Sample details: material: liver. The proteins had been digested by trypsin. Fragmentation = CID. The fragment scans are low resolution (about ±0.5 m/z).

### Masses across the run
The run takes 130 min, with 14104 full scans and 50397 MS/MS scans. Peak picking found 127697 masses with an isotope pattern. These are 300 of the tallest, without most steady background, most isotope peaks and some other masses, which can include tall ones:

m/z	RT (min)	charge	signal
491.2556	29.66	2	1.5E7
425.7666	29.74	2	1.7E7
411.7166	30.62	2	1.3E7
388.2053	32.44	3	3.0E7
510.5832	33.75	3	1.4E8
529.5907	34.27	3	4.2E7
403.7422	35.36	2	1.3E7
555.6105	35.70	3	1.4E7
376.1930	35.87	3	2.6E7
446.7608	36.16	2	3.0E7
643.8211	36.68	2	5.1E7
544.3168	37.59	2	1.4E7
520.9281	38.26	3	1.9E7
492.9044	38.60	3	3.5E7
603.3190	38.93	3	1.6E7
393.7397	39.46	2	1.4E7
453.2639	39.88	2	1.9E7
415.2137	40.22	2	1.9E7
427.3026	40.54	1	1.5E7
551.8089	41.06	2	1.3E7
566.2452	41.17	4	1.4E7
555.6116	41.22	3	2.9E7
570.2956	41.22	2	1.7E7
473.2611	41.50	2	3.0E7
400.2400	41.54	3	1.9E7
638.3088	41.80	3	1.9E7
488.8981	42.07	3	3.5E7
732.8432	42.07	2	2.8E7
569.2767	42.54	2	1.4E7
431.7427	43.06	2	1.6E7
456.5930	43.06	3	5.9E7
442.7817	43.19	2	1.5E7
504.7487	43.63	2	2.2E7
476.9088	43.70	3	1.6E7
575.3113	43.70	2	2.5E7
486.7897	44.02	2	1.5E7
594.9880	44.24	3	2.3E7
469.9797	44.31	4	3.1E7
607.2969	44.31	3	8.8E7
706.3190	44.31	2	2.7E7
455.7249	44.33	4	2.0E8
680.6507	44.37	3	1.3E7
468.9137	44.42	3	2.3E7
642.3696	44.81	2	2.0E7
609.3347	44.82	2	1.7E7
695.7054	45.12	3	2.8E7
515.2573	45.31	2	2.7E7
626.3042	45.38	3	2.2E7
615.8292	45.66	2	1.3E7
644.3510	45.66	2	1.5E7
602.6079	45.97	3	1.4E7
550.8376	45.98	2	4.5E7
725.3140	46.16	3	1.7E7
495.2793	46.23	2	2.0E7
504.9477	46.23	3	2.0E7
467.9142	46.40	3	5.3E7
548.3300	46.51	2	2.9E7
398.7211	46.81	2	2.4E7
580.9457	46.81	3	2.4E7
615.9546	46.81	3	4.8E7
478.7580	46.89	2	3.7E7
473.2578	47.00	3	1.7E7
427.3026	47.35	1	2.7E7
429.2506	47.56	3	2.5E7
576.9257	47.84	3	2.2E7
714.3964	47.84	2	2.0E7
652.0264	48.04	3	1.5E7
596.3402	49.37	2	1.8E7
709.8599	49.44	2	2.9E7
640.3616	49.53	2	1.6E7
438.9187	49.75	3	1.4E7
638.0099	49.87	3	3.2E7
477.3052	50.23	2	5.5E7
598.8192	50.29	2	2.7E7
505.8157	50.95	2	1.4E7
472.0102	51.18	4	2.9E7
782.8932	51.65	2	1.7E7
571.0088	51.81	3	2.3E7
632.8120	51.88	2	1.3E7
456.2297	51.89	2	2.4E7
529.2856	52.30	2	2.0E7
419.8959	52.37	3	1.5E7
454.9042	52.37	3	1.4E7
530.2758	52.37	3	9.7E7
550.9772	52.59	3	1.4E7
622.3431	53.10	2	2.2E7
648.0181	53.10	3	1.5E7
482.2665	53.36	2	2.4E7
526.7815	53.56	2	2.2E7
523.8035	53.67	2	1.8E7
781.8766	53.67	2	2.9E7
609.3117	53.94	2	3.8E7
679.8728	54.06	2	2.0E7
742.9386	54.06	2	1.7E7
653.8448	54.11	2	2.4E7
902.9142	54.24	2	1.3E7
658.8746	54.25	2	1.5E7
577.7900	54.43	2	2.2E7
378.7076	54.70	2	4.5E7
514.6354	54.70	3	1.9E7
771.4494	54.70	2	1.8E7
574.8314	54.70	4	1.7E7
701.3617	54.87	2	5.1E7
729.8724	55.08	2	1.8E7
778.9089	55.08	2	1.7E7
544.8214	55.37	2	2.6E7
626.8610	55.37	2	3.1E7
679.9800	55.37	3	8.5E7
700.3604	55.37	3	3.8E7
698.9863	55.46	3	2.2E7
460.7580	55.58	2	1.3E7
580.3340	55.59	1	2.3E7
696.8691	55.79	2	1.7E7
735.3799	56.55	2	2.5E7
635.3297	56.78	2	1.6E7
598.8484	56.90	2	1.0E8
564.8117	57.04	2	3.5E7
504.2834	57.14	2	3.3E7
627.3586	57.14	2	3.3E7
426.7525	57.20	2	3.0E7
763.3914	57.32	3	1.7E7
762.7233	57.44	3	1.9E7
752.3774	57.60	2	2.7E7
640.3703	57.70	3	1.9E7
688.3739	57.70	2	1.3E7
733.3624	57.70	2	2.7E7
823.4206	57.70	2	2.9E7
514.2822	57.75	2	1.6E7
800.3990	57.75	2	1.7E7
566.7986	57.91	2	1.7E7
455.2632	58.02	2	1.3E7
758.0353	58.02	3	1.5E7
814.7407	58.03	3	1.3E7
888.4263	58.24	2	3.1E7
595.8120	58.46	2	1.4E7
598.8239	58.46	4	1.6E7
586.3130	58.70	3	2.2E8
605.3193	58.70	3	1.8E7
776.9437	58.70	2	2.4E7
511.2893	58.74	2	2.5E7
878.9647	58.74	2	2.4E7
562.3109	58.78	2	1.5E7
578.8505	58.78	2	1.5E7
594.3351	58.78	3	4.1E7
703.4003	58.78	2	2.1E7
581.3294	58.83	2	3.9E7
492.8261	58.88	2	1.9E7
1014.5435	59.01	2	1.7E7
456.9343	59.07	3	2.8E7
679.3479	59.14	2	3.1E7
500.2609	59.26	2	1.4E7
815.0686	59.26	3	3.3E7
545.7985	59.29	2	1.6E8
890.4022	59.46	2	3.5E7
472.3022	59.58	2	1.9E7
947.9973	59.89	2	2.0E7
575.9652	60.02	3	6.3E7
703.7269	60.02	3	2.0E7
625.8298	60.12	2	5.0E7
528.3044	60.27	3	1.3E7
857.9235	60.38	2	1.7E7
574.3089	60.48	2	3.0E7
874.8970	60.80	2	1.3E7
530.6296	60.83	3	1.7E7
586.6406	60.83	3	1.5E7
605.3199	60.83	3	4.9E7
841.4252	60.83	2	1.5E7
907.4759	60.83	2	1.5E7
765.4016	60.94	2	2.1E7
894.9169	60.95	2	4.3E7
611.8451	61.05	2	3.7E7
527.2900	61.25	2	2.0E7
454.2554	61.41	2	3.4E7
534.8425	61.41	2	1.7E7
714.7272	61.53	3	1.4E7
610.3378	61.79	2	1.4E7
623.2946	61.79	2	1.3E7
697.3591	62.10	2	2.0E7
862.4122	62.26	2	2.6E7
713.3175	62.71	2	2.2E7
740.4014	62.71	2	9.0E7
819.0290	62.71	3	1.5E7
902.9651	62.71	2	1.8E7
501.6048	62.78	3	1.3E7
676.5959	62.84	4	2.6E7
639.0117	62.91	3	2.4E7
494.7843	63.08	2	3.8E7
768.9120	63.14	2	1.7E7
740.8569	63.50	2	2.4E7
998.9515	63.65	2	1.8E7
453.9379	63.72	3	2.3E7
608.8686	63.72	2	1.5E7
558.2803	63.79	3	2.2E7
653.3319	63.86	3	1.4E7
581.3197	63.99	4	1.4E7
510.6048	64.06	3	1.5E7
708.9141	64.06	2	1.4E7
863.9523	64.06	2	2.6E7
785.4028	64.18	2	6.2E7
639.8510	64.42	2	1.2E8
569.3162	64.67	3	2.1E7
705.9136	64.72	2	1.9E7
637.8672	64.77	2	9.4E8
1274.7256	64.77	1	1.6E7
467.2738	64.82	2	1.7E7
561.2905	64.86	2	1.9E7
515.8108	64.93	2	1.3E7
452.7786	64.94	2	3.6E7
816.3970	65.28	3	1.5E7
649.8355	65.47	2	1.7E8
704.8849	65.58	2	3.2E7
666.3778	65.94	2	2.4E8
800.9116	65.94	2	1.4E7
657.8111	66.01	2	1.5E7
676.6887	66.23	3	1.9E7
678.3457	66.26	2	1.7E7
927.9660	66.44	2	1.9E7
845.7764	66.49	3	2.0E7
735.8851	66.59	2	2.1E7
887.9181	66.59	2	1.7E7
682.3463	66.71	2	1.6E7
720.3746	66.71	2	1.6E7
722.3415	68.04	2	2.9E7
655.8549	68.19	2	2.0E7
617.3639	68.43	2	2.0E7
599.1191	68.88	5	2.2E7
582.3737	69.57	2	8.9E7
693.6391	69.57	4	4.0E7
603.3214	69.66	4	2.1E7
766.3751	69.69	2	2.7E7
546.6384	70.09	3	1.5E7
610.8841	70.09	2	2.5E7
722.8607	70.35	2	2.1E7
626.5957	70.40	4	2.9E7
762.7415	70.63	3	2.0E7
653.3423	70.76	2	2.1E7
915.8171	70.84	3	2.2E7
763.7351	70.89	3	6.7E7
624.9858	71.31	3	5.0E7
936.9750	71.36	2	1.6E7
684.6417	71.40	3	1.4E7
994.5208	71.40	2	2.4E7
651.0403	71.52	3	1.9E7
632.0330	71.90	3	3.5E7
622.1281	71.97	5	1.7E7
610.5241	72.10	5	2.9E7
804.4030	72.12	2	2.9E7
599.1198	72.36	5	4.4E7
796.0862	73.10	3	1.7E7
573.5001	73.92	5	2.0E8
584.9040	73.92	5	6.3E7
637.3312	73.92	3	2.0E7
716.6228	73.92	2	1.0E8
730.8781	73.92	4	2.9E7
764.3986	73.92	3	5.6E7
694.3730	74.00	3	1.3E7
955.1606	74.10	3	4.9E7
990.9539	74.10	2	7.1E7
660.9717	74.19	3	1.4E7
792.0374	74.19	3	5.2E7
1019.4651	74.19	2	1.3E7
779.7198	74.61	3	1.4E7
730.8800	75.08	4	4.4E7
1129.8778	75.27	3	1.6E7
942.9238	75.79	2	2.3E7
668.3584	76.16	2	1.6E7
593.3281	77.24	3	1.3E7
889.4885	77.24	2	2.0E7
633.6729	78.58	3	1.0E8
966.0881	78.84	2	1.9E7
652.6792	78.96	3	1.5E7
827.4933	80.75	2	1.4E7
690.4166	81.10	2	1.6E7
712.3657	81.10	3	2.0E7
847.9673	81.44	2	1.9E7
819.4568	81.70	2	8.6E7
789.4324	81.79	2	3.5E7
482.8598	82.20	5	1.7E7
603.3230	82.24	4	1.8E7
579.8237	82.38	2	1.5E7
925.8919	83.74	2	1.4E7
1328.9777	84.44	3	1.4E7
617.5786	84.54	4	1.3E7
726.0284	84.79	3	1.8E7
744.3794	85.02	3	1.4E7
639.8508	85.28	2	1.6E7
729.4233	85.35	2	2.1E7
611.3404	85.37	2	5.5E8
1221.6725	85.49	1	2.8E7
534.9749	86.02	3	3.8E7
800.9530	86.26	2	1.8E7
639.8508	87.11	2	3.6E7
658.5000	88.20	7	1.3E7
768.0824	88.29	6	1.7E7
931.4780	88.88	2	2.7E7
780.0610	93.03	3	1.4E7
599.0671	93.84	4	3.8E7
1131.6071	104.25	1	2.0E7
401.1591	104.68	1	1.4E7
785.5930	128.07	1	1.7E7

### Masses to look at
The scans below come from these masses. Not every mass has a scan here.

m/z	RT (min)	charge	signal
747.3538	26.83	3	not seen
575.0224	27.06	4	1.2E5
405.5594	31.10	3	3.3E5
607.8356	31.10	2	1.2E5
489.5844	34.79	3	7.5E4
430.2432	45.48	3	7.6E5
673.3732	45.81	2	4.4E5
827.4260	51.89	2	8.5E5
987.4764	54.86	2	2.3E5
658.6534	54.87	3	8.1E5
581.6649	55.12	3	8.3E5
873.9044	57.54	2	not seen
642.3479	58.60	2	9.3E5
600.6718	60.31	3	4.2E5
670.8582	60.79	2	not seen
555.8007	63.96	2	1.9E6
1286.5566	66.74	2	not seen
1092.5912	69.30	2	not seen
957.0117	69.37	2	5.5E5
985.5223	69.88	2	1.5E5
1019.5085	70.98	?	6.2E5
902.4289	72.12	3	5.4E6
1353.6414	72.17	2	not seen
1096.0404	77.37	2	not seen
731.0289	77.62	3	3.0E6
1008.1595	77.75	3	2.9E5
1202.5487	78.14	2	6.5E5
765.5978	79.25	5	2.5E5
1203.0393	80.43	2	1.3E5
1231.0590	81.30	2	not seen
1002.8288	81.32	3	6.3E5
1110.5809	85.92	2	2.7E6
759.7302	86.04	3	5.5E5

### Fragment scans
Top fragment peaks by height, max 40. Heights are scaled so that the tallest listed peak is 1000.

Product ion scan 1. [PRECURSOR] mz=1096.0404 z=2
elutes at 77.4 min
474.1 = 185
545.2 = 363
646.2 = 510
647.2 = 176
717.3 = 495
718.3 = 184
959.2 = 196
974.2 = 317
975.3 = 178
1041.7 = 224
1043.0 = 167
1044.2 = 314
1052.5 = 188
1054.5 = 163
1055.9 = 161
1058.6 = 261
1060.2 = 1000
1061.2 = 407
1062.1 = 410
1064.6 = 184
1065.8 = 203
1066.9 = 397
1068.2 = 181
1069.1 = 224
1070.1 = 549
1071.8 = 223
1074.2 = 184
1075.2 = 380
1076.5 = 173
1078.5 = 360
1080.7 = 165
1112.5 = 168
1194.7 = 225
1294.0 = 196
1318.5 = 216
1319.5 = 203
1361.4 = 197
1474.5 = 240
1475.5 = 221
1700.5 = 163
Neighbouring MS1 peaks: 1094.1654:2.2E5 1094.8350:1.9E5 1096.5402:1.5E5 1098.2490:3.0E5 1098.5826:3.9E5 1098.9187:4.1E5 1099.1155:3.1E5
Rank 1: (cam)-GSASSALELTEEELATAEAVR (confidence 0.40)
What each peak is: 474.1 -> y4, 545.2 -> y5, 646.2 -> y6, 717.3 -> y7, 1318.5 -> y12, 1361.4 -> b13, 1474.5 -> b14, 647.2 -> y6 isotope, 718.3 -> y7 isotope, 1319.5 -> y12 isotope, 1475.5 -> b14 isotope

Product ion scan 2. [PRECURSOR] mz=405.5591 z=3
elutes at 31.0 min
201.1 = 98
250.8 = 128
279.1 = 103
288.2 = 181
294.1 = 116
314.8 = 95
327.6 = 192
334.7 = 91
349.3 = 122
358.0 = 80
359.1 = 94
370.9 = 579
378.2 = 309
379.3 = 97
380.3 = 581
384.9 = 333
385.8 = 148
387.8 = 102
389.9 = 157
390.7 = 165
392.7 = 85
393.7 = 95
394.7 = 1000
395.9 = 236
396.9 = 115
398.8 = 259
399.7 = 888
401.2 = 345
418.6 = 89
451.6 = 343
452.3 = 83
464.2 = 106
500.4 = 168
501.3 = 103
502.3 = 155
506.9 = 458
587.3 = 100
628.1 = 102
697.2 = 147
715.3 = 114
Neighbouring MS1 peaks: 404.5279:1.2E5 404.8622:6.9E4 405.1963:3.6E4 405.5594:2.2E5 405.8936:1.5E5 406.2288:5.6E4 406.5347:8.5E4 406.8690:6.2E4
Rank 1: (cam)-AGHYAASVIIR (confidence 0.30); else AGH(cam)YAASVIIR (confidence 0.20)
What each peak is for the first candidate: 288.2 -> y2, 401.2 -> y3, 500.4 -> y4, 250.8 -> y4 2+, 587.3 -> y5, 294.1 -> y5 2+, 279.1 -> b5 2+, 628.1 -> b6, 314.8 -> b6 2+, 715.3 -> b7, 358.0 -> b7 2+, 464.2 -> b9 2+, 349.3 -> b7-H2O 2+, 398.8 -> b8-H2O 2+, 399.7 -> parent-H2O 3+

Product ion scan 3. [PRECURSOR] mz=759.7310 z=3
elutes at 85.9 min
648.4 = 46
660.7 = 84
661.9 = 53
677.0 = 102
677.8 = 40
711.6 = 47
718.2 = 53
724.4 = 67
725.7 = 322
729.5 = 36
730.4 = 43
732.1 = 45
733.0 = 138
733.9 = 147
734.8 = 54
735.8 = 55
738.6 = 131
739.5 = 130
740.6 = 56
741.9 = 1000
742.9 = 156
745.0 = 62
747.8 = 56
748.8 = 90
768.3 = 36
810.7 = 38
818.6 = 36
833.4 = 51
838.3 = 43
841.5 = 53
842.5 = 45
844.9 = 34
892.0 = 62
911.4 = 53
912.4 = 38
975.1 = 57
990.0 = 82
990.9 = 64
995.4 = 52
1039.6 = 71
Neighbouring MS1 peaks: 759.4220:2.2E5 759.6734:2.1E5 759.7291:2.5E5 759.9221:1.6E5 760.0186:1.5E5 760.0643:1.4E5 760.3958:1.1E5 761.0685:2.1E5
Rank 1: (cam)-ALLELQLEPEELYQTFQR (confidence 0.30)
What each peak is: 725.7 -> b6

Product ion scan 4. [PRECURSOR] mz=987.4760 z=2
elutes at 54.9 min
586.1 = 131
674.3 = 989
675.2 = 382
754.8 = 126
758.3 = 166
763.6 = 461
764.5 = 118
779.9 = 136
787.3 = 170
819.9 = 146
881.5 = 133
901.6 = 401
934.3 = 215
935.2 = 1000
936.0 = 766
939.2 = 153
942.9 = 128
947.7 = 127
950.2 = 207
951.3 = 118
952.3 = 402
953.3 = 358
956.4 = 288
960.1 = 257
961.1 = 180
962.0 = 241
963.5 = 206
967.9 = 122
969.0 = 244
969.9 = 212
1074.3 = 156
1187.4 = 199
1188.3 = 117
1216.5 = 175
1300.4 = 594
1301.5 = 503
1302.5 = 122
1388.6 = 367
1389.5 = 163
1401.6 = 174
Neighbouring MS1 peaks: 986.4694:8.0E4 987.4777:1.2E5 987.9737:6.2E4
Rank 1: (cam)-DYLHGDNSDIIPTDTIK (confidence 0.70); else D(cam)YLHGDNSDIIPTDTIK (confidence 0.15)
What each peak is for the first candidate: 674.3 -> y6, 787.3 -> y7, 1216.5 -> y11, 1388.6 -> y13, 763.6 -> y14 2+, 819.9 -> y15 2+, 901.6 -> y16 2+, 586.1 -> b4, 758.3 -> b6, 1074.3 -> b9, 1187.4 -> b10, 1300.4 -> b11, 675.2 -> y6 isotope, 1188.3 -> b10 isotope, 1301.5 -> b11 isotope, 1389.5 -> y13 isotope

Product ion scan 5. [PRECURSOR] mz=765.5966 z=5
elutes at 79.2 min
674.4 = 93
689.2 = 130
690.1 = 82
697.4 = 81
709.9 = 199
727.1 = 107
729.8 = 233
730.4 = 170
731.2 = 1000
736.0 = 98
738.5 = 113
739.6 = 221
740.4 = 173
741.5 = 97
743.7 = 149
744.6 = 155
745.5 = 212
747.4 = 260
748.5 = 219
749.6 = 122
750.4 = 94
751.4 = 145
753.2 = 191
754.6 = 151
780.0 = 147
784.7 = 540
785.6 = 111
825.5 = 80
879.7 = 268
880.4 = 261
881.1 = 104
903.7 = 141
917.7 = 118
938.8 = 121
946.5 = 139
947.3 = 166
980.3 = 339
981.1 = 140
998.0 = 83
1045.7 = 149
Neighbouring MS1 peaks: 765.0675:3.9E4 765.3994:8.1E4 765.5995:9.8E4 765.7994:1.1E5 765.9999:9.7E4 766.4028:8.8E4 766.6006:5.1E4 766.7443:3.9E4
Rank 1: VIHHTTPVTSLYC(cam)LRESLALIAEQGLENC(cam)WRR at M+1 (confidence 0.90)
What each peak is: 980.3 -> y24 3+, 689.2 -> b6, 998.0 -> b17 2+

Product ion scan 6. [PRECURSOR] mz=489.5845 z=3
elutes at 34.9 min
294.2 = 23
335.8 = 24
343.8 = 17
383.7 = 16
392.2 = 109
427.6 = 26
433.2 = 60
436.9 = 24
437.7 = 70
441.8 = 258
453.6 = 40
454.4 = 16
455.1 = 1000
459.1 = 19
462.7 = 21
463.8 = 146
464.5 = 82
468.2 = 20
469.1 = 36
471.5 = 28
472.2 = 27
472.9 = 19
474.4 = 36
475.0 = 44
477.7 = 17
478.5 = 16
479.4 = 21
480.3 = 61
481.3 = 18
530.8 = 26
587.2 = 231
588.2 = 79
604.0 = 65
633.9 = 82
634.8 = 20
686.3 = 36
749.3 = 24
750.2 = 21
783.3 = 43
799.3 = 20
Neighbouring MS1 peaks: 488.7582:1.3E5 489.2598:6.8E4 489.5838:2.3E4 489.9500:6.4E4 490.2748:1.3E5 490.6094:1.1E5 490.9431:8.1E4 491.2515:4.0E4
Rank 1: unidentified

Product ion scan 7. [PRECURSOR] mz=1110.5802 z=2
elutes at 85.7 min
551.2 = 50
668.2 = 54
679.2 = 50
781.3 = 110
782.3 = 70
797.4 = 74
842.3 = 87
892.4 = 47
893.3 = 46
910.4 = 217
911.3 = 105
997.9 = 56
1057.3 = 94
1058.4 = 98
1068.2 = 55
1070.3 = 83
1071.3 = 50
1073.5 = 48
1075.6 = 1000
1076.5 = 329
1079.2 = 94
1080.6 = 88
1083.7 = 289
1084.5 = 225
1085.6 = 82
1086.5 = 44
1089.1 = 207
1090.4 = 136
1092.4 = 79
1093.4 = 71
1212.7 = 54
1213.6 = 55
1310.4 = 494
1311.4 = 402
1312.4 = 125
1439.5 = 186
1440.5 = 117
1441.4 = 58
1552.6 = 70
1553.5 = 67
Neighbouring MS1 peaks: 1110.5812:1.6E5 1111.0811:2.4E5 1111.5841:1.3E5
Rank 1: ALLELQLEPEELYQTFQR (confidence 0.50); else ALLELQLEPEEIYQTFQR (confidence 0.50)
What each peak is for the first candidate: 551.2 -> y4, 679.2 -> y5, 842.3 -> y6, 1310.4 -> y10, 1439.5 -> y11, 1552.6 -> y12, 1075.6 -> y17 2+, 668.2 -> b6, 781.3 -> b7, 910.4 -> b8, 892.4 -> b8-H2O, 782.3 -> b7 isotope, 911.3 -> b8 isotope, 1311.4 -> y10 isotope, 1440.5 -> y11 isotope, 1553.5 -> y12 isotope

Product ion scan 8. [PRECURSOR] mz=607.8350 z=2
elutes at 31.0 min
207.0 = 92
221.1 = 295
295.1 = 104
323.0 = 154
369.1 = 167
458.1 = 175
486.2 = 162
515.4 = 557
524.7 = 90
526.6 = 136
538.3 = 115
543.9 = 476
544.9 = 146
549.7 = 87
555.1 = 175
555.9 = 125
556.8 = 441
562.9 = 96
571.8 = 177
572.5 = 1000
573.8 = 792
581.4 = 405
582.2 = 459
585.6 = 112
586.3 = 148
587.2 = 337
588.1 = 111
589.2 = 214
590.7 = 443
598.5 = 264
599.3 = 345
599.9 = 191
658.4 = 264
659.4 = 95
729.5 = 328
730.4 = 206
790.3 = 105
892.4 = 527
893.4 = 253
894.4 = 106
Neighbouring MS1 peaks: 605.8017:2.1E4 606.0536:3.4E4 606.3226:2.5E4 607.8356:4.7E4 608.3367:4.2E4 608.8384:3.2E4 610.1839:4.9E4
Rank 1: (cam)-AGHYAASVIIR (confidence 0.50); else AGH(cam)YAASVIIR (confidence 0.20)
What each peak is for the first candidate: 587.2 -> y5, 658.4 -> y6, 729.5 -> y7, 892.4 -> y8, 515.4 -> y9 2+, 543.9 -> y10 2+, 323.0 -> b3, 486.2 -> b4, 295.1 -> a3, 458.1 -> a4, 588.1 -> y5 isotope, 659.4 -> y6 isotope, 893.4 -> y8 isotope

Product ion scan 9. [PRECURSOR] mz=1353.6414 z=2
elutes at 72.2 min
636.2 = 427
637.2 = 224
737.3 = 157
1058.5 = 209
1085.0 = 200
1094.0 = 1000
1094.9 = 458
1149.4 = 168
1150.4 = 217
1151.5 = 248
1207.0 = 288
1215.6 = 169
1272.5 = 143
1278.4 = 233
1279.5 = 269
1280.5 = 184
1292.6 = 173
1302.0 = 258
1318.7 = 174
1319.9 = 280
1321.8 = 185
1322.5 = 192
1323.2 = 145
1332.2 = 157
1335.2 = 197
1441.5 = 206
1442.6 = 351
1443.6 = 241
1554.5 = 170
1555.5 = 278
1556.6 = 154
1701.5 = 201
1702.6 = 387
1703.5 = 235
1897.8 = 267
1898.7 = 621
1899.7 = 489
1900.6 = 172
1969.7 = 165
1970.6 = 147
Rank 1: YLQDAGC(cam)PVFLYEFQ(deam)HTPSSFAK (confidence 0.85)
What each peak is: 636.2 -> y6, 737.3 -> y7, 1150.4 -> y10, 1279.5 -> y11, 1442.6 -> y12, 1555.5 -> y13, 1702.6 -> y14, 1898.7 -> y16, 1058.5 -> y18 2+, 1094.0 -> y19 2+, 1215.6 -> y21 2+, 1969.7 -> b16, 1151.5 -> b10 or y20 2+, 637.2 -> y6 isotope, 1280.5 -> y11 isotope, 1443.6 -> y12 isotope, 1899.7 -> y16 isotope, 1970.6 -> b16 isotope

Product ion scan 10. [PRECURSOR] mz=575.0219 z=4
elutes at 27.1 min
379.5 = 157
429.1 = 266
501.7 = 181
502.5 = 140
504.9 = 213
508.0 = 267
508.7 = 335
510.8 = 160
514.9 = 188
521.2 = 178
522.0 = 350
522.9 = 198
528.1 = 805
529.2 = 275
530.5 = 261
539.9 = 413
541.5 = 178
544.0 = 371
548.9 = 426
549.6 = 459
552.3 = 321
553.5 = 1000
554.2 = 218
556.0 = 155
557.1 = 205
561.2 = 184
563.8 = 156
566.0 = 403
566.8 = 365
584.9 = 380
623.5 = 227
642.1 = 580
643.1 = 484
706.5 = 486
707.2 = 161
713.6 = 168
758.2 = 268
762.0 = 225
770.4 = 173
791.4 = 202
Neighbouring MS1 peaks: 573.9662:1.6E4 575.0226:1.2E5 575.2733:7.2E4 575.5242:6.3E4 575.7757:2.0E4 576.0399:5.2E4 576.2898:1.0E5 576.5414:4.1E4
Rank 1: (cam)-RSAGVDDQENWHEGKENIR (confidence 0.30)
What each peak is: 584.9 -> y9 2+, 642.1 -> y10 2+, 706.5 -> y11 2+, 770.4 -> y12 2+, 552.3 -> y13 3+, 429.1 -> b4, 758.2 -> b7, 508.7 -> b9 2+, 791.4 -> b13 2+, 528.1 -> b5 or b13 3+

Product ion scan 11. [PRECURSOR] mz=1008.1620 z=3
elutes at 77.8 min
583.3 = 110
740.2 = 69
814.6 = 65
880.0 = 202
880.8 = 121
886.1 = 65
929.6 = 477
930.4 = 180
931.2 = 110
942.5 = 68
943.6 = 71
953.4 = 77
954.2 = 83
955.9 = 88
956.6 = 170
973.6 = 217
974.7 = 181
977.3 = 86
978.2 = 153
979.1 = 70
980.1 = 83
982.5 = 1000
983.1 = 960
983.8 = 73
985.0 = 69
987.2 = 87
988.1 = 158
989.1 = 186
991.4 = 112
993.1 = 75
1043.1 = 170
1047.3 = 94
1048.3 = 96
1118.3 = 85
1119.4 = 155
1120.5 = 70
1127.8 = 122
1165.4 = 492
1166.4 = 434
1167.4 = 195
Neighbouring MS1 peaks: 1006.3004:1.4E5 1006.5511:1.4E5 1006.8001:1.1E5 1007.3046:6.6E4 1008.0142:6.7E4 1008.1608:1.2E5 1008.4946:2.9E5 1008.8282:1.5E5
Rank 1: VTM(ox)GGQC(cam)IALAPDDSLLVPAGTSYVWER (confidence 0.60)
What each peak is: 1165.4 -> y10, 583.3 -> y10 2+, 953.4 -> y17 2+, 1047.3 -> b10, 880.0 -> b17 2+, 929.6 -> b18 2+, 978.2 -> b19 2+, 814.6 -> b16-H2O 2+, 1166.4 -> y10 isotope

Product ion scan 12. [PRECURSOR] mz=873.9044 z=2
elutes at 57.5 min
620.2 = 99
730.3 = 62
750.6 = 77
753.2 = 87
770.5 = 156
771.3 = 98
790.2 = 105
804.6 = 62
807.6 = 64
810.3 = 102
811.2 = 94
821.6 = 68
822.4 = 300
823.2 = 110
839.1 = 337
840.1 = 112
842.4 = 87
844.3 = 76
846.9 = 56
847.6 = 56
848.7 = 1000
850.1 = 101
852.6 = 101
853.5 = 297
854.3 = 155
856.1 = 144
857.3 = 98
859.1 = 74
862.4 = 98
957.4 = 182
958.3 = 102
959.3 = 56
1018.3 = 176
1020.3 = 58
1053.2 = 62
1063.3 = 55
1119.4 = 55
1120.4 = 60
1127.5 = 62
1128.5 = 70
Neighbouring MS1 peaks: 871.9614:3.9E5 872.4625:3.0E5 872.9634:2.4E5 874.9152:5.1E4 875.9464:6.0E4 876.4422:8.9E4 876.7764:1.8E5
Rank 1: (cam)-YDGQVAVFGSDFQEK (confidence 0.35)
What each peak is: 753.2 -> y6, 810.3 -> y7, 957.4 -> y8, 1127.5 -> y10, 620.2 -> b5, 790.2 -> b7, 958.3 -> y8 isotope

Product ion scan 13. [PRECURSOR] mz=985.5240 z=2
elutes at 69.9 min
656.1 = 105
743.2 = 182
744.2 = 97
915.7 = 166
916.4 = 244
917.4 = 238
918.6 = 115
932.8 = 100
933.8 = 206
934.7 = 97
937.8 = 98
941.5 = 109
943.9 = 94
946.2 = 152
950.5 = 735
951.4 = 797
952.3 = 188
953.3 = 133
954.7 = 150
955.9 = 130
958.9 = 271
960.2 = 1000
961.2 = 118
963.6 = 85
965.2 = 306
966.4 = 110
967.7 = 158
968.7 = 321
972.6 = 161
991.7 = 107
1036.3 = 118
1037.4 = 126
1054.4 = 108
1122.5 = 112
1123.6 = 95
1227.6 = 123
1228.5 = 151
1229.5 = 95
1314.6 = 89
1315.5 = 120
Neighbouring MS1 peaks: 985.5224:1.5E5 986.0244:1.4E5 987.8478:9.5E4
Rank 1: (cam)-INAWNSPTLPIYEPGLK (confidence 0.40)
What each peak is: 916.4 -> y8, 1227.6 -> y11, 1314.6 -> y12, 656.1 -> b5, 743.2 -> b6, 941.5 -> b8, 1054.4 -> b9, 1036.3 -> b9-H2O, 1037.4 -> b9-NH3, 744.2 -> b6 isotope

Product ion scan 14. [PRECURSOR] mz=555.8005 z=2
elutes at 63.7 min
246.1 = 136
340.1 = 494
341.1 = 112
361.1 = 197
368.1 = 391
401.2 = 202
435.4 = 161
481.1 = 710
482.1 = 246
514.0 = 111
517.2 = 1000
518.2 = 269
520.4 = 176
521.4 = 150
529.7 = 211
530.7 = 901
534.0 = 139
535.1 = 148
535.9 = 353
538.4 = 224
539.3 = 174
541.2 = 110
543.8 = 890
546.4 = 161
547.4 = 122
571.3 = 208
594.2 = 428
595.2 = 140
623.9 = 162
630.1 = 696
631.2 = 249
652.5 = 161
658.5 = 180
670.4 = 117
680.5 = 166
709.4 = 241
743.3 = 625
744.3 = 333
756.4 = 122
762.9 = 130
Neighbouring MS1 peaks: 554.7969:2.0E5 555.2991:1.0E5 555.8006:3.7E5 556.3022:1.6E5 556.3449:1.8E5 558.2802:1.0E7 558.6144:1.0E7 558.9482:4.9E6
Rank 1: (cam)-FYLLGVDAR (confidence 0.60)
What each peak is: 246.1 -> y2, 361.1 -> y3, 517.2 -> y5, 630.1 -> y6, 743.3 -> y7, 368.1 -> b2, 481.1 -> b3, 594.2 -> b4, 340.1 -> a2, 482.1 -> b3 isotope, 518.2 -> y5 isotope, 595.2 -> b4 isotope, 631.2 -> y6 isotope, 744.3 -> y7 isotope

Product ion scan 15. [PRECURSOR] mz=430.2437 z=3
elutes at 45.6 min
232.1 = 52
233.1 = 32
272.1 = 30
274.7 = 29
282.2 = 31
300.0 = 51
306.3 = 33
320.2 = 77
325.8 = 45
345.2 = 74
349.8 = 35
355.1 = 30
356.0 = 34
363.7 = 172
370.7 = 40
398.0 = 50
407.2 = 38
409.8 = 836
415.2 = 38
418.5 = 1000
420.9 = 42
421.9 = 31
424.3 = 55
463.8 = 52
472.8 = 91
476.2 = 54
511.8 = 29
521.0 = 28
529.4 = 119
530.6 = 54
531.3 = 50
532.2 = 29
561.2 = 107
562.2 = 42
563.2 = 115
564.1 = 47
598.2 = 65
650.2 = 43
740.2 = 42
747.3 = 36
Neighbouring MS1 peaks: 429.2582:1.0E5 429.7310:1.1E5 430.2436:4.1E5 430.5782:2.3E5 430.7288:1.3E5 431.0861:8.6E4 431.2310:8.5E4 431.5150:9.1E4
Rank 1: GRVVNISSMLGR (confidence 0.90)
What each peak is: 232.1 -> y2, 345.2 -> y3, 476.2 -> y4, 563.2 -> y5, 650.2 -> y6, 320.2 -> b6 2+, 363.7 -> b7 2+, 407.2 -> b8 2+, 472.8 -> b9 2+, 529.4 -> b10 2+ or y10-H2O 2+, 564.1 -> y5 isotope

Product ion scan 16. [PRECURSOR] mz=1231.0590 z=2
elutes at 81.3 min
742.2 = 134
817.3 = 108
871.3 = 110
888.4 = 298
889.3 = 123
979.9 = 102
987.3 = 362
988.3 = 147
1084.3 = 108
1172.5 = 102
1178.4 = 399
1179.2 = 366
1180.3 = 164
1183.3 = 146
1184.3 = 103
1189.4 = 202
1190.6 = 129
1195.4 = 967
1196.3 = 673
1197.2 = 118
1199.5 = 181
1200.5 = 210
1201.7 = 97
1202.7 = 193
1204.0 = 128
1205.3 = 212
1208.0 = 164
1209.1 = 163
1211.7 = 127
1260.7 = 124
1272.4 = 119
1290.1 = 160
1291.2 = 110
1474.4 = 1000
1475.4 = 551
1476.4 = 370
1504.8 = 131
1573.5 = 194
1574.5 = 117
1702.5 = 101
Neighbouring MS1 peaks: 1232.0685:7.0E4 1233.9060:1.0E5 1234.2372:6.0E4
Rank 1: (cam)-FLQNSLGAVPSPFDC(cam)YLC(cam)C(cam)R (confidence 0.35)
What each peak is: 1474.4 -> y11, 1573.5 -> y12, 817.3 -> b7, 888.4 -> b8, 987.3 -> b9, 1084.3 -> b10, 1272.4 -> y9-H2O, 742.2 -> b6-H2O, 871.3 -> b8-NH3, 889.3 -> b8 isotope, 988.3 -> b9 isotope, 1475.4 -> y11 isotope, 1574.5 -> y12 isotope

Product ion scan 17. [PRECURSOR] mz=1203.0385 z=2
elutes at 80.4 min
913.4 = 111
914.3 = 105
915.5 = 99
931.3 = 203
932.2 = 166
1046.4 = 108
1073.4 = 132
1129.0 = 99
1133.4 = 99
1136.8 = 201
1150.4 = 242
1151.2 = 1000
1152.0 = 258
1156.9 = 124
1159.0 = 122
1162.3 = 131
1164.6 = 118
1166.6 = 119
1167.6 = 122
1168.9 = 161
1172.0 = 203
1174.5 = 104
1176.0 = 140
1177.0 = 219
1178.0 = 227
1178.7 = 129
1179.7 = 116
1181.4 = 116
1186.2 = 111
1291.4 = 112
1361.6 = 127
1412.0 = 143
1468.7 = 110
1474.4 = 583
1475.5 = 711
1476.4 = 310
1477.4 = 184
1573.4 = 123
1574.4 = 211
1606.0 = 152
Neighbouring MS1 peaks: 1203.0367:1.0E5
Rank 1: FLQN(deam)SLGAVPSPFDC(cam)YLC(cam)C(cam)R (confidence 0.30); else FLQ(deam)NSLGAVPSPFDC(cam)YLC(cam)C(cam)R (confidence 0.10)
What each peak is for the first candidate: 1046.4 -> y7, 1474.4 -> y11, 1573.4 -> y12, 913.4 -> b9-H2O, 931.3 -> b9 or y6

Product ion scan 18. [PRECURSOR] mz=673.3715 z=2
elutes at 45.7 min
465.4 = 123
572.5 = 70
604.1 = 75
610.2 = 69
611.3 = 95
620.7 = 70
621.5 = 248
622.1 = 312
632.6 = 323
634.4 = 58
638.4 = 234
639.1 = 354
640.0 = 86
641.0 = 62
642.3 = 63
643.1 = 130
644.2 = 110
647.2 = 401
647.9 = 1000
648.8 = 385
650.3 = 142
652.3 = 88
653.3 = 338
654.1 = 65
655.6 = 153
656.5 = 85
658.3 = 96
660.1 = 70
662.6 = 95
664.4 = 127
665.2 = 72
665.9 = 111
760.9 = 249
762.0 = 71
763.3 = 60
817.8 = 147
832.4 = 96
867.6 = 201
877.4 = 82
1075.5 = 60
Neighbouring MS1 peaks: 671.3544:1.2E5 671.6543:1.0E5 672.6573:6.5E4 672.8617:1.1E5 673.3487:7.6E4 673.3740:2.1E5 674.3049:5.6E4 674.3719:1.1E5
Rank 1: (cam)-GRVVNISSMLGR (confidence 0.30)
What each peak is: 650.3 -> y6, 763.3 -> y7, 877.4 -> y8, 1075.5 -> y10, 664.4 -> parent-H2O 2+

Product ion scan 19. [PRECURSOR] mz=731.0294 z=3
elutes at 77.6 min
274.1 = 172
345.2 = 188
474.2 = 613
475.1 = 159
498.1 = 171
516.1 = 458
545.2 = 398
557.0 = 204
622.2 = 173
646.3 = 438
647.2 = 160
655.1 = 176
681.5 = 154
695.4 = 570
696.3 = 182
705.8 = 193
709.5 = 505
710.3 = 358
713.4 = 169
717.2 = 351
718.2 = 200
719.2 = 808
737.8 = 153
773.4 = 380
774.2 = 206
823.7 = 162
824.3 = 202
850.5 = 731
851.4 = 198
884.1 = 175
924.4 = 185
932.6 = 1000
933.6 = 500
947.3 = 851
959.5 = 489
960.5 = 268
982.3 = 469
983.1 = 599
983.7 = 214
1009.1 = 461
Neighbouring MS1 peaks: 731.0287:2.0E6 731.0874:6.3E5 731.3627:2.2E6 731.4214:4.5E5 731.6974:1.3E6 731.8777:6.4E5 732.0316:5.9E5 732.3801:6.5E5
Rank 1: (cam)-GSASSALELTEEELATAEAVR (confidence 0.25)
What each peak is: 274.1 -> y2, 345.2 -> y3, 474.2 -> y4, 545.2 -> y5, 646.3 -> y6, 717.2 -> y7, 959.5 -> y9, 681.5 -> b13 2+, 737.8 -> b14 2+, 773.4 -> b15 2+, 824.3 -> b16 2+, 924.4 -> b18 2+, 1009.1 -> b20 2+, 850.5 -> b17-H2O 2+, 475.1 -> y4 isotope, 647.2 -> y6 isotope, 718.2 -> y7 isotope, 960.5 -> y9 isotope

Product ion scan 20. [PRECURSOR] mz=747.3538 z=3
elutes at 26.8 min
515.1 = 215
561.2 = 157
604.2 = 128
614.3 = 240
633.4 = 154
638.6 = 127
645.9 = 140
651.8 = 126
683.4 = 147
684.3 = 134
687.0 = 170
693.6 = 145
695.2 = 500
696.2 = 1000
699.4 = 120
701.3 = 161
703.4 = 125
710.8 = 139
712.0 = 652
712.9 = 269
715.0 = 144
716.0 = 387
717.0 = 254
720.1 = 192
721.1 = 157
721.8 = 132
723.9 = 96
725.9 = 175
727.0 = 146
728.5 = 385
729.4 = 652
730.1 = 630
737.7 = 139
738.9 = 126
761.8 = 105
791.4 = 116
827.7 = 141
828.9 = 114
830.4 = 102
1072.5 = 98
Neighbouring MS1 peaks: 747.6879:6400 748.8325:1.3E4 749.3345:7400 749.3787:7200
Rank 1: RSAGVDDQENWHEGKENIR (confidence 0.90)
What each peak is: 701.3 -> b7, 1072.5 -> b10, 791.4 -> b14 2+, 699.4 -> y6-NH3

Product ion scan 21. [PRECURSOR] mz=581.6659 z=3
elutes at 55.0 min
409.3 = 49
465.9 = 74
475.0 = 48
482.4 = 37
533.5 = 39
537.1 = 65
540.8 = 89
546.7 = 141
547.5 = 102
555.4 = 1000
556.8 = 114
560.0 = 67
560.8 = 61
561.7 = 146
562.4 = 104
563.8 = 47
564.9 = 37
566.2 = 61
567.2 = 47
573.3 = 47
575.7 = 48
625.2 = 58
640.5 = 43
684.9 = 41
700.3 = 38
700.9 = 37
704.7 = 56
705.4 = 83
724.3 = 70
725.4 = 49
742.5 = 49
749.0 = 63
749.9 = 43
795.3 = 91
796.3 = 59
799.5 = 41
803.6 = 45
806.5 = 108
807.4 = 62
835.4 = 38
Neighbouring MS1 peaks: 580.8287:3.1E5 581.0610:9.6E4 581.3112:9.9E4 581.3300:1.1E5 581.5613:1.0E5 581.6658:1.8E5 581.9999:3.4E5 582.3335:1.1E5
Rank 1: HGLLPSETIAVVEHIK (confidence 0.90)
What each peak is: 625.2 -> y5, 724.3 -> y6, 795.3 -> y7, 835.4 -> b8, 796.3 -> y7 isotope

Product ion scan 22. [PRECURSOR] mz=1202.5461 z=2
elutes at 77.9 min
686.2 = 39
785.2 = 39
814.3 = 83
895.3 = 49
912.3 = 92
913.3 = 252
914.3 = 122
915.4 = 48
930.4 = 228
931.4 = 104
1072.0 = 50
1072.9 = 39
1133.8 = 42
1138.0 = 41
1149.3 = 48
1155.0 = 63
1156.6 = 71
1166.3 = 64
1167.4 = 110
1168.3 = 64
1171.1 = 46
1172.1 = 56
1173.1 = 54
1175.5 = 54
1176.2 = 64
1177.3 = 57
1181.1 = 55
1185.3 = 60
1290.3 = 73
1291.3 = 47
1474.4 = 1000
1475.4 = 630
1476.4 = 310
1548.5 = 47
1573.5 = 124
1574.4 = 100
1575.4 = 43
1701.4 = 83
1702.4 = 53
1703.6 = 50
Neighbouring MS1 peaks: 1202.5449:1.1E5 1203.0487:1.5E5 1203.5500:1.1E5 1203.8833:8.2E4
Rank 1: FLQNSLGAVPSPFDC(cam)YLC(cam)C(cam)R (confidence 0.90)
What each peak is: 1290.3 -> y9, 1474.4 -> y11, 1573.5 -> y12, 1701.4 -> y14, 930.4 -> b9, 1176.2 -> y8-NH3, 686.2 -> b6-NH3, 814.3 -> b8-NH3, 912.3 -> b9-H2O, 913.3 -> b9-NH3, 914.3 -> b9-NH3 isotope, 1177.3 -> y8-NH3 isotope, 1291.3 -> y9 isotope, 1475.4 -> y11 isotope, 1574.4 -> y12 isotope, 1702.4 -> y14 isotope

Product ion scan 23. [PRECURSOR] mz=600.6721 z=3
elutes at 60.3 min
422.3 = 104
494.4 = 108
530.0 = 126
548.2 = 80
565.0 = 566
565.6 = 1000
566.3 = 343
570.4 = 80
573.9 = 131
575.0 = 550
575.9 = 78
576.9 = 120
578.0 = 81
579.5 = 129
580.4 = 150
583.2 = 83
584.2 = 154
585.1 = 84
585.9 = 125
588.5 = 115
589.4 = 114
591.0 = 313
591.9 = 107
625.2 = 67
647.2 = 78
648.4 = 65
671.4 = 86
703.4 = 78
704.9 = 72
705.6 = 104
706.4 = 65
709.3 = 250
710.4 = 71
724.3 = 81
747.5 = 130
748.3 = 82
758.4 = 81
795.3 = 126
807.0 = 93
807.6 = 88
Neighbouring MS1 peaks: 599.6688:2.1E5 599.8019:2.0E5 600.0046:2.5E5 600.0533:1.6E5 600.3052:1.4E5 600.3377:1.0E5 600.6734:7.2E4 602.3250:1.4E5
Rank 1: not identified

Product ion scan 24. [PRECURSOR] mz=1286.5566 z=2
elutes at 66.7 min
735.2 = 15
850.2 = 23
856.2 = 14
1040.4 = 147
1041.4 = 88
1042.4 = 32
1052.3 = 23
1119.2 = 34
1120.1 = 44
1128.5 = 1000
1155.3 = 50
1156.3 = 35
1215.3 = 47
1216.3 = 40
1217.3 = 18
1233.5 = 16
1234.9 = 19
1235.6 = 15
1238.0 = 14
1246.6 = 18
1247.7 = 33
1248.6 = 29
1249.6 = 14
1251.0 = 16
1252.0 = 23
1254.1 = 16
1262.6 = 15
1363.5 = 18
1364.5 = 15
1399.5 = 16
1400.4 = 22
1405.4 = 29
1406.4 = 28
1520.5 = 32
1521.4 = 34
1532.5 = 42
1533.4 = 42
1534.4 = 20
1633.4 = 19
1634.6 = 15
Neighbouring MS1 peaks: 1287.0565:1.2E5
Rank 1: (cam)-FLPC(cam)NSYIDSYDPSTGEVYC(cam)K (confidence 0.30)
What each peak is: 1040.4 -> y9, 1155.3 -> y10, 1405.4 -> y12, 1520.5 -> y13, 1052.3 -> b8, 1532.5 -> b12, 1399.5 -> b11-H2O, 1400.4 -> b11-NH3, 1041.4 -> y9 isotope, 1156.3 -> y10 isotope, 1406.4 -> y12 isotope, 1521.4 -> y13 isotope, 1533.4 -> b12 isotope

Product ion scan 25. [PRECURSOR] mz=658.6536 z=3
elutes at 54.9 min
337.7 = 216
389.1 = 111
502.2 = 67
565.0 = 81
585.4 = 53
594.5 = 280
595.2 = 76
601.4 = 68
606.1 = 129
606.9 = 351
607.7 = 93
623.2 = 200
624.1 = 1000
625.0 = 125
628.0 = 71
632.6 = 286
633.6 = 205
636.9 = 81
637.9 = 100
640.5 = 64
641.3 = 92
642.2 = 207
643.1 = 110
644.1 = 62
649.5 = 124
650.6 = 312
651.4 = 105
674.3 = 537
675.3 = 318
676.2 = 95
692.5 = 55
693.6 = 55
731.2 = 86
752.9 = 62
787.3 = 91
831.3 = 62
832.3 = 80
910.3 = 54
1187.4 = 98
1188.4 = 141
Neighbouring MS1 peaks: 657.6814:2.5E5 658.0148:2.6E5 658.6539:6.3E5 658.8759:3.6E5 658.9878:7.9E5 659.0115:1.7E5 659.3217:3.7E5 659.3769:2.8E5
Rank 1: (cam)-DYLHGDNSDIIPTDTIK (confidence 0.25); else DYLH(cam)GDNSDIIPTDTIK (confidence 0.05)
What each peak is for the first candidate: 674.3 -> y6, 337.7 -> y6 2+, 787.3 -> y7, 601.4 -> y16 3+, 1187.4 -> b10, 594.5 -> b10 2+, 650.6 -> b11 2+, 642.2 -> b11-NH3 2+ or b11-H2O 2+

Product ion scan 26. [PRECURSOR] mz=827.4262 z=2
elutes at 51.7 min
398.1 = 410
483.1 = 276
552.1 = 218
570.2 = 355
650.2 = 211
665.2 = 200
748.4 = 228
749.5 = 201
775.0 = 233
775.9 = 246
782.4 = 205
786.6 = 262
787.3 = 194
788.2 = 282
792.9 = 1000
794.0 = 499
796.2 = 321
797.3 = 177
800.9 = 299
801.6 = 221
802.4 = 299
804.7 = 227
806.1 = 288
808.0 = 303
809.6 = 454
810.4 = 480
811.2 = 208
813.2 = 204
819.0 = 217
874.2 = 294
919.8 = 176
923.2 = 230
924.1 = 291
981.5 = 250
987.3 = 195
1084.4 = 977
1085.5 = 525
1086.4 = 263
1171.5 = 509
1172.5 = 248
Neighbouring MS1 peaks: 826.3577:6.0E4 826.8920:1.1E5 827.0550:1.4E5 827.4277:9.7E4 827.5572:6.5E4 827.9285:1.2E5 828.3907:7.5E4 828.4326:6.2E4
Rank 1: (cam)-TPNLSPEEEQLALR (confidence 0.40)
What each peak is: 987.3 -> y8, 1084.4 -> y9, 1171.5 -> y10, 748.4 -> y13 2+, 483.1 -> b4, 570.2 -> b5, 796.2 -> b7, 552.1 -> b5-H2O, 650.2 -> b6-NH3, 797.3 -> b7 isotope, 1085.5 -> y9 isotope, 1172.5 -> y10 isotope

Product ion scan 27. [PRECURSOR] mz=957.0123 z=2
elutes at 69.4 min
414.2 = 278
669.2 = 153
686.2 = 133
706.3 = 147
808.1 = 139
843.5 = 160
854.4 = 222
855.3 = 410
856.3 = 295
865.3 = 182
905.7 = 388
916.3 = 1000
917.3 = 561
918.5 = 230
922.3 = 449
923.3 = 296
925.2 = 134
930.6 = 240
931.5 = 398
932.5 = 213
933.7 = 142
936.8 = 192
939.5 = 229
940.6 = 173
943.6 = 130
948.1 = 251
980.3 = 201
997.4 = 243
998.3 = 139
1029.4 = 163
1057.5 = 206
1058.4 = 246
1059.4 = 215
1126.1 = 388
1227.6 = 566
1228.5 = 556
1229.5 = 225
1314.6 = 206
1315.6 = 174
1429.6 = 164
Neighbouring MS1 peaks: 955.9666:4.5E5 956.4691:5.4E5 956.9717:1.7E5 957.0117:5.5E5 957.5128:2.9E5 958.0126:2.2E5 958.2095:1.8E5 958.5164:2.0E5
Rank 1: INAWNSPTLPIYEPGLK (confidence 0.99)
What each peak is: 414.2 -> y4, 706.3 -> y6, 916.3 -> y8, 1029.4 -> y9, 1227.6 -> y11, 1314.6 -> y12, 808.1 -> y14 2+, 843.5 -> y15 2+, 686.2 -> b6, 997.4 -> b9, 669.2 -> b6-NH3, 980.3 -> b9-NH3, 948.1 -> parent-H2O 2+, 917.3 -> y8 isotope, 998.3 -> b9 isotope, 1315.6 -> y12 isotope

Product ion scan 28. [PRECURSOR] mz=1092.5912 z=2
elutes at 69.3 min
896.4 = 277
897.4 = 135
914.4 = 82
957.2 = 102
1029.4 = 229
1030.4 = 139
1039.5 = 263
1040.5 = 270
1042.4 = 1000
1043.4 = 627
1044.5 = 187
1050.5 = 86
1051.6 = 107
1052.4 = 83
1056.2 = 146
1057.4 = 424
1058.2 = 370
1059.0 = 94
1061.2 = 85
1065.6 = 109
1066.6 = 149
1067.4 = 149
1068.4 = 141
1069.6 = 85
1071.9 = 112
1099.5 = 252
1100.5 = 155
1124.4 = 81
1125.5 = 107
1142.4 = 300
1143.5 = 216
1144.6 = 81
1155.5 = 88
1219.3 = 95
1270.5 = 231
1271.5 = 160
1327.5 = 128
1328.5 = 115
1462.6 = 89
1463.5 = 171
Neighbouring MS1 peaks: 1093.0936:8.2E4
Rank 1: (cam)-TILSNQTVDIPENVEITLK (confidence 0.35)
What each peak is: 1042.4 -> y9, 1155.5 -> y10, 1270.5 -> y11, 957.2 -> y17 2+, 914.4 -> b8, 1029.4 -> b9, 1142.4 -> b10, 896.4 -> b8-H2O, 1124.4 -> b10-H2O, 1125.5 -> b10-NH3, 1030.4 -> b9 isotope, 1043.4 -> y9 isotope, 1143.5 -> b10 isotope, 1271.5 -> y11 isotope

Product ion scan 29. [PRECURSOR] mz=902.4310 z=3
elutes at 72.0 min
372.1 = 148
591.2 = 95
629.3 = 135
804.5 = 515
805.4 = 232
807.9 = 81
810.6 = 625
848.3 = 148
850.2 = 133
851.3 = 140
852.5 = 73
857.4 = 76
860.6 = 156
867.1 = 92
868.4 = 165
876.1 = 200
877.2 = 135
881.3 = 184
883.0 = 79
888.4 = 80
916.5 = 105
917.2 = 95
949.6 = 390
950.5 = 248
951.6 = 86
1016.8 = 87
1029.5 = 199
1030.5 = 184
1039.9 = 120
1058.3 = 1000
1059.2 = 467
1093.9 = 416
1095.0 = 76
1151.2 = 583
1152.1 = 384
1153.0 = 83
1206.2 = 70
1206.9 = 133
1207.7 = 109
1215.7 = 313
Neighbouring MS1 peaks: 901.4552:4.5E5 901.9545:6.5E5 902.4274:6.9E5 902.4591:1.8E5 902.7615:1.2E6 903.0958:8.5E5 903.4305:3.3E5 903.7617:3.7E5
Rank 1: YLQDAGC(cam)PVFLYEFQHTPSSFAK (confidence 0.90)
What each peak is: 851.3 -> y14 2+, 949.6 -> y16 2+, 1029.5 -> y17 2+, 1058.3 -> y18 2+, 1093.9 -> y19 2+, 1151.2 -> y20 2+, 810.6 -> y21 3+, 848.3 -> y22 3+, 591.2 -> b5, 916.5 -> b15 2+, 857.4 -> y8-NH3, 1206.2 -> y21-H2O 2+, 888.4 -> b8-NH3

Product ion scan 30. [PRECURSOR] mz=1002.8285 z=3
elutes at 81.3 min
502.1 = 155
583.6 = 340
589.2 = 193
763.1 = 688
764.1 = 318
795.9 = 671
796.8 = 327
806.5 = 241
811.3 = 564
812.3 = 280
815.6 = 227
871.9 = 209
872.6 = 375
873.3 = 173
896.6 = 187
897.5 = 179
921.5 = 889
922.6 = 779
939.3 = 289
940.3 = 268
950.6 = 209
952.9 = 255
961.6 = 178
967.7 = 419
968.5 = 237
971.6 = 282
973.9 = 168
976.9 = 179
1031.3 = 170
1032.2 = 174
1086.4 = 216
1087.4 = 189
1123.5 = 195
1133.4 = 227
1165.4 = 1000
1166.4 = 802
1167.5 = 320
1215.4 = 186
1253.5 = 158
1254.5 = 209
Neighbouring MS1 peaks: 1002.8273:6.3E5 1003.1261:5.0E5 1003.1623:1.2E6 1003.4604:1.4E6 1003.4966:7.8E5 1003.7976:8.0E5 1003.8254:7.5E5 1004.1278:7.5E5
Rank 1: VTMGGQC(cam)IALAPDDSLLVPAGTSYVWER (confidence 0.60)
What each peak is: 589.2 -> y4, 1165.4 -> y10, 583.6 -> y10 2+, 952.9 -> y17 2+, 815.6 -> b16 2+, 871.9 -> b17 2+, 921.5 -> b18 2+, 806.5 -> b16-H2O 2+, 1166.4 -> y10 isotope

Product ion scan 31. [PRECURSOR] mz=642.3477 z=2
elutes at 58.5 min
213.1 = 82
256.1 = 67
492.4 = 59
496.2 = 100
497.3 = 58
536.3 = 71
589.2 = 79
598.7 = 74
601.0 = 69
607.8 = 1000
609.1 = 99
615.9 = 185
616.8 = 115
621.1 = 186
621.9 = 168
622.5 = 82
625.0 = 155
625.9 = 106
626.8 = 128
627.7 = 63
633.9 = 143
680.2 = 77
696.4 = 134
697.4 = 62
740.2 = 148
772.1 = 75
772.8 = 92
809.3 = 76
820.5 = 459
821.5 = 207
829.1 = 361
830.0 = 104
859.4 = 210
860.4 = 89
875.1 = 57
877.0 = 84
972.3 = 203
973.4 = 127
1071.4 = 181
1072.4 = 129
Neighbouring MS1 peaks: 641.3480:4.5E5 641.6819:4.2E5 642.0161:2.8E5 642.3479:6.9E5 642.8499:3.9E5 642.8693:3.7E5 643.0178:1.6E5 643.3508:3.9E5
Rank 1: VLVYEALDYAK (confidence 0.90)
What each peak is: 496.2 -> y4, 609.1 -> y5, 680.2 -> y6, 809.3 -> y7, 972.3 -> y8, 1071.4 -> y9, 536.3 -> y9 2+, 213.1 -> b2, 973.4 -> y8 isotope, 1072.4 -> y9 isotope

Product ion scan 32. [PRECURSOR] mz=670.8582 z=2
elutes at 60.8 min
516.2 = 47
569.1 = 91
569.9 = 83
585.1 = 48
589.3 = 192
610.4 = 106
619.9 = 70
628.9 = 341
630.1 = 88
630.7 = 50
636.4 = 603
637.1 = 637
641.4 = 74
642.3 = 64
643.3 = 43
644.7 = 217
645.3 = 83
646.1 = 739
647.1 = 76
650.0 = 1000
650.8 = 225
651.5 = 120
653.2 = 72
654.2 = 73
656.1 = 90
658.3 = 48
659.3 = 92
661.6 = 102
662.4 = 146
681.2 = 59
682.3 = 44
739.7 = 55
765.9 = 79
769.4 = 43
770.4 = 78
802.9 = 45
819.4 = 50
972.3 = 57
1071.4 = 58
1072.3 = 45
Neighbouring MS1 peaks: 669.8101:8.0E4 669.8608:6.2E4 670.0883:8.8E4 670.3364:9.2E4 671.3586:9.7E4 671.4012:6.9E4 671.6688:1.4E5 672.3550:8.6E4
Rank 1: (cam)-VLVYEALDYAK (confidence 0.35)
What each peak is: 972.3 -> y8, 1071.4 -> y9, 1072.3 -> y9 isotope

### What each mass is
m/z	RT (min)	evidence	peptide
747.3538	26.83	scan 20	RSAGVDDQENWHEGKENIR
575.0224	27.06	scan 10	(cam)-RSAGVDDQENWHEGKENIR (only a guess)
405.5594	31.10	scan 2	(cam)-AGHYAASVIIR (only a guess)
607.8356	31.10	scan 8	(cam)-AGHYAASVIIR (uncertain)
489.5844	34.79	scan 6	unknown
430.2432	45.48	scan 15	GRVVNISSMLGR
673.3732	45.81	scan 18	(cam)-GRVVNISSMLGR (only a guess)
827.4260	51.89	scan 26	(cam)-TPNLSPEEEQLALR (only a guess)
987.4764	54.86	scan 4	(cam)-DYLHGDNSDIIPTDTIK (site uncertain)
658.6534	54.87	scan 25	(cam)-DYLHGDNSDIIPTDTIK (only a guess)
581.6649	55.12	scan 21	HGLLPSETIAVVEHIK
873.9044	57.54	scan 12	(cam)-YDGQVAVFGSDFQEK (only a guess)
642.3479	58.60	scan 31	VLVYEALDYAK
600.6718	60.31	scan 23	unknown
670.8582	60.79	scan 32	(cam)-VLVYEALDYAK (only a guess)
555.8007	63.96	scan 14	(cam)-FYLLGVDAR (uncertain)
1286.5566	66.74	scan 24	(cam)-FLPC(cam)NSYIDSYDPSTGEVYC(cam)K (only a guess)
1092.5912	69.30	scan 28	(cam)-TILSNQTVDIPENVEITLK (only a guess)
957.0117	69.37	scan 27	INAWNSPTLPIYEPGLK
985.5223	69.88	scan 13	(cam)-INAWNSPTLPIYEPGLK (only a guess)
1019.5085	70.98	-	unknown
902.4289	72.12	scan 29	YLQDAGC(cam)PVFLYEFQHTPSSFAK
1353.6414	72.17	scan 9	YLQDAGC(cam)PVFLYEFQ(deam)HTPSSFAK
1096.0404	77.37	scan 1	(cam)-GSASSALELTEEELATAEAVR (only a guess)
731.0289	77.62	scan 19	(cam)-GSASSALELTEEELATAEAVR (only a guess)
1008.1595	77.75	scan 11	VTM(ox)GGQC(cam)IALAPDDSLLVPAGTSYVWER (uncertain)
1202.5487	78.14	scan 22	FLQNSLGAVPSPFDC(cam)YLC(cam)C(cam)R
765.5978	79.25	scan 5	VIHHTTPVTSLYC(cam)LRESLALIAEQGLENC(cam)WRR at M+1
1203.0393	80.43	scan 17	FLQN(deam)SLGAVPSPFDC(cam)YLC(cam)C(cam)R (only a guess)
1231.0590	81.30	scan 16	(cam)-FLQNSLGAVPSPFDC(cam)YLC(cam)C(cam)R (only a guess)
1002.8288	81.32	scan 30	VTMGGQC(cam)IALAPDDSLLVPAGTSYVWER (uncertain)
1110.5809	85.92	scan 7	ALLELQLEPEELYQTFQR (I or L uncertain)
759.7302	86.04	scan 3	(cam)-ALLELQLEPEELYQTFQR (only a guess)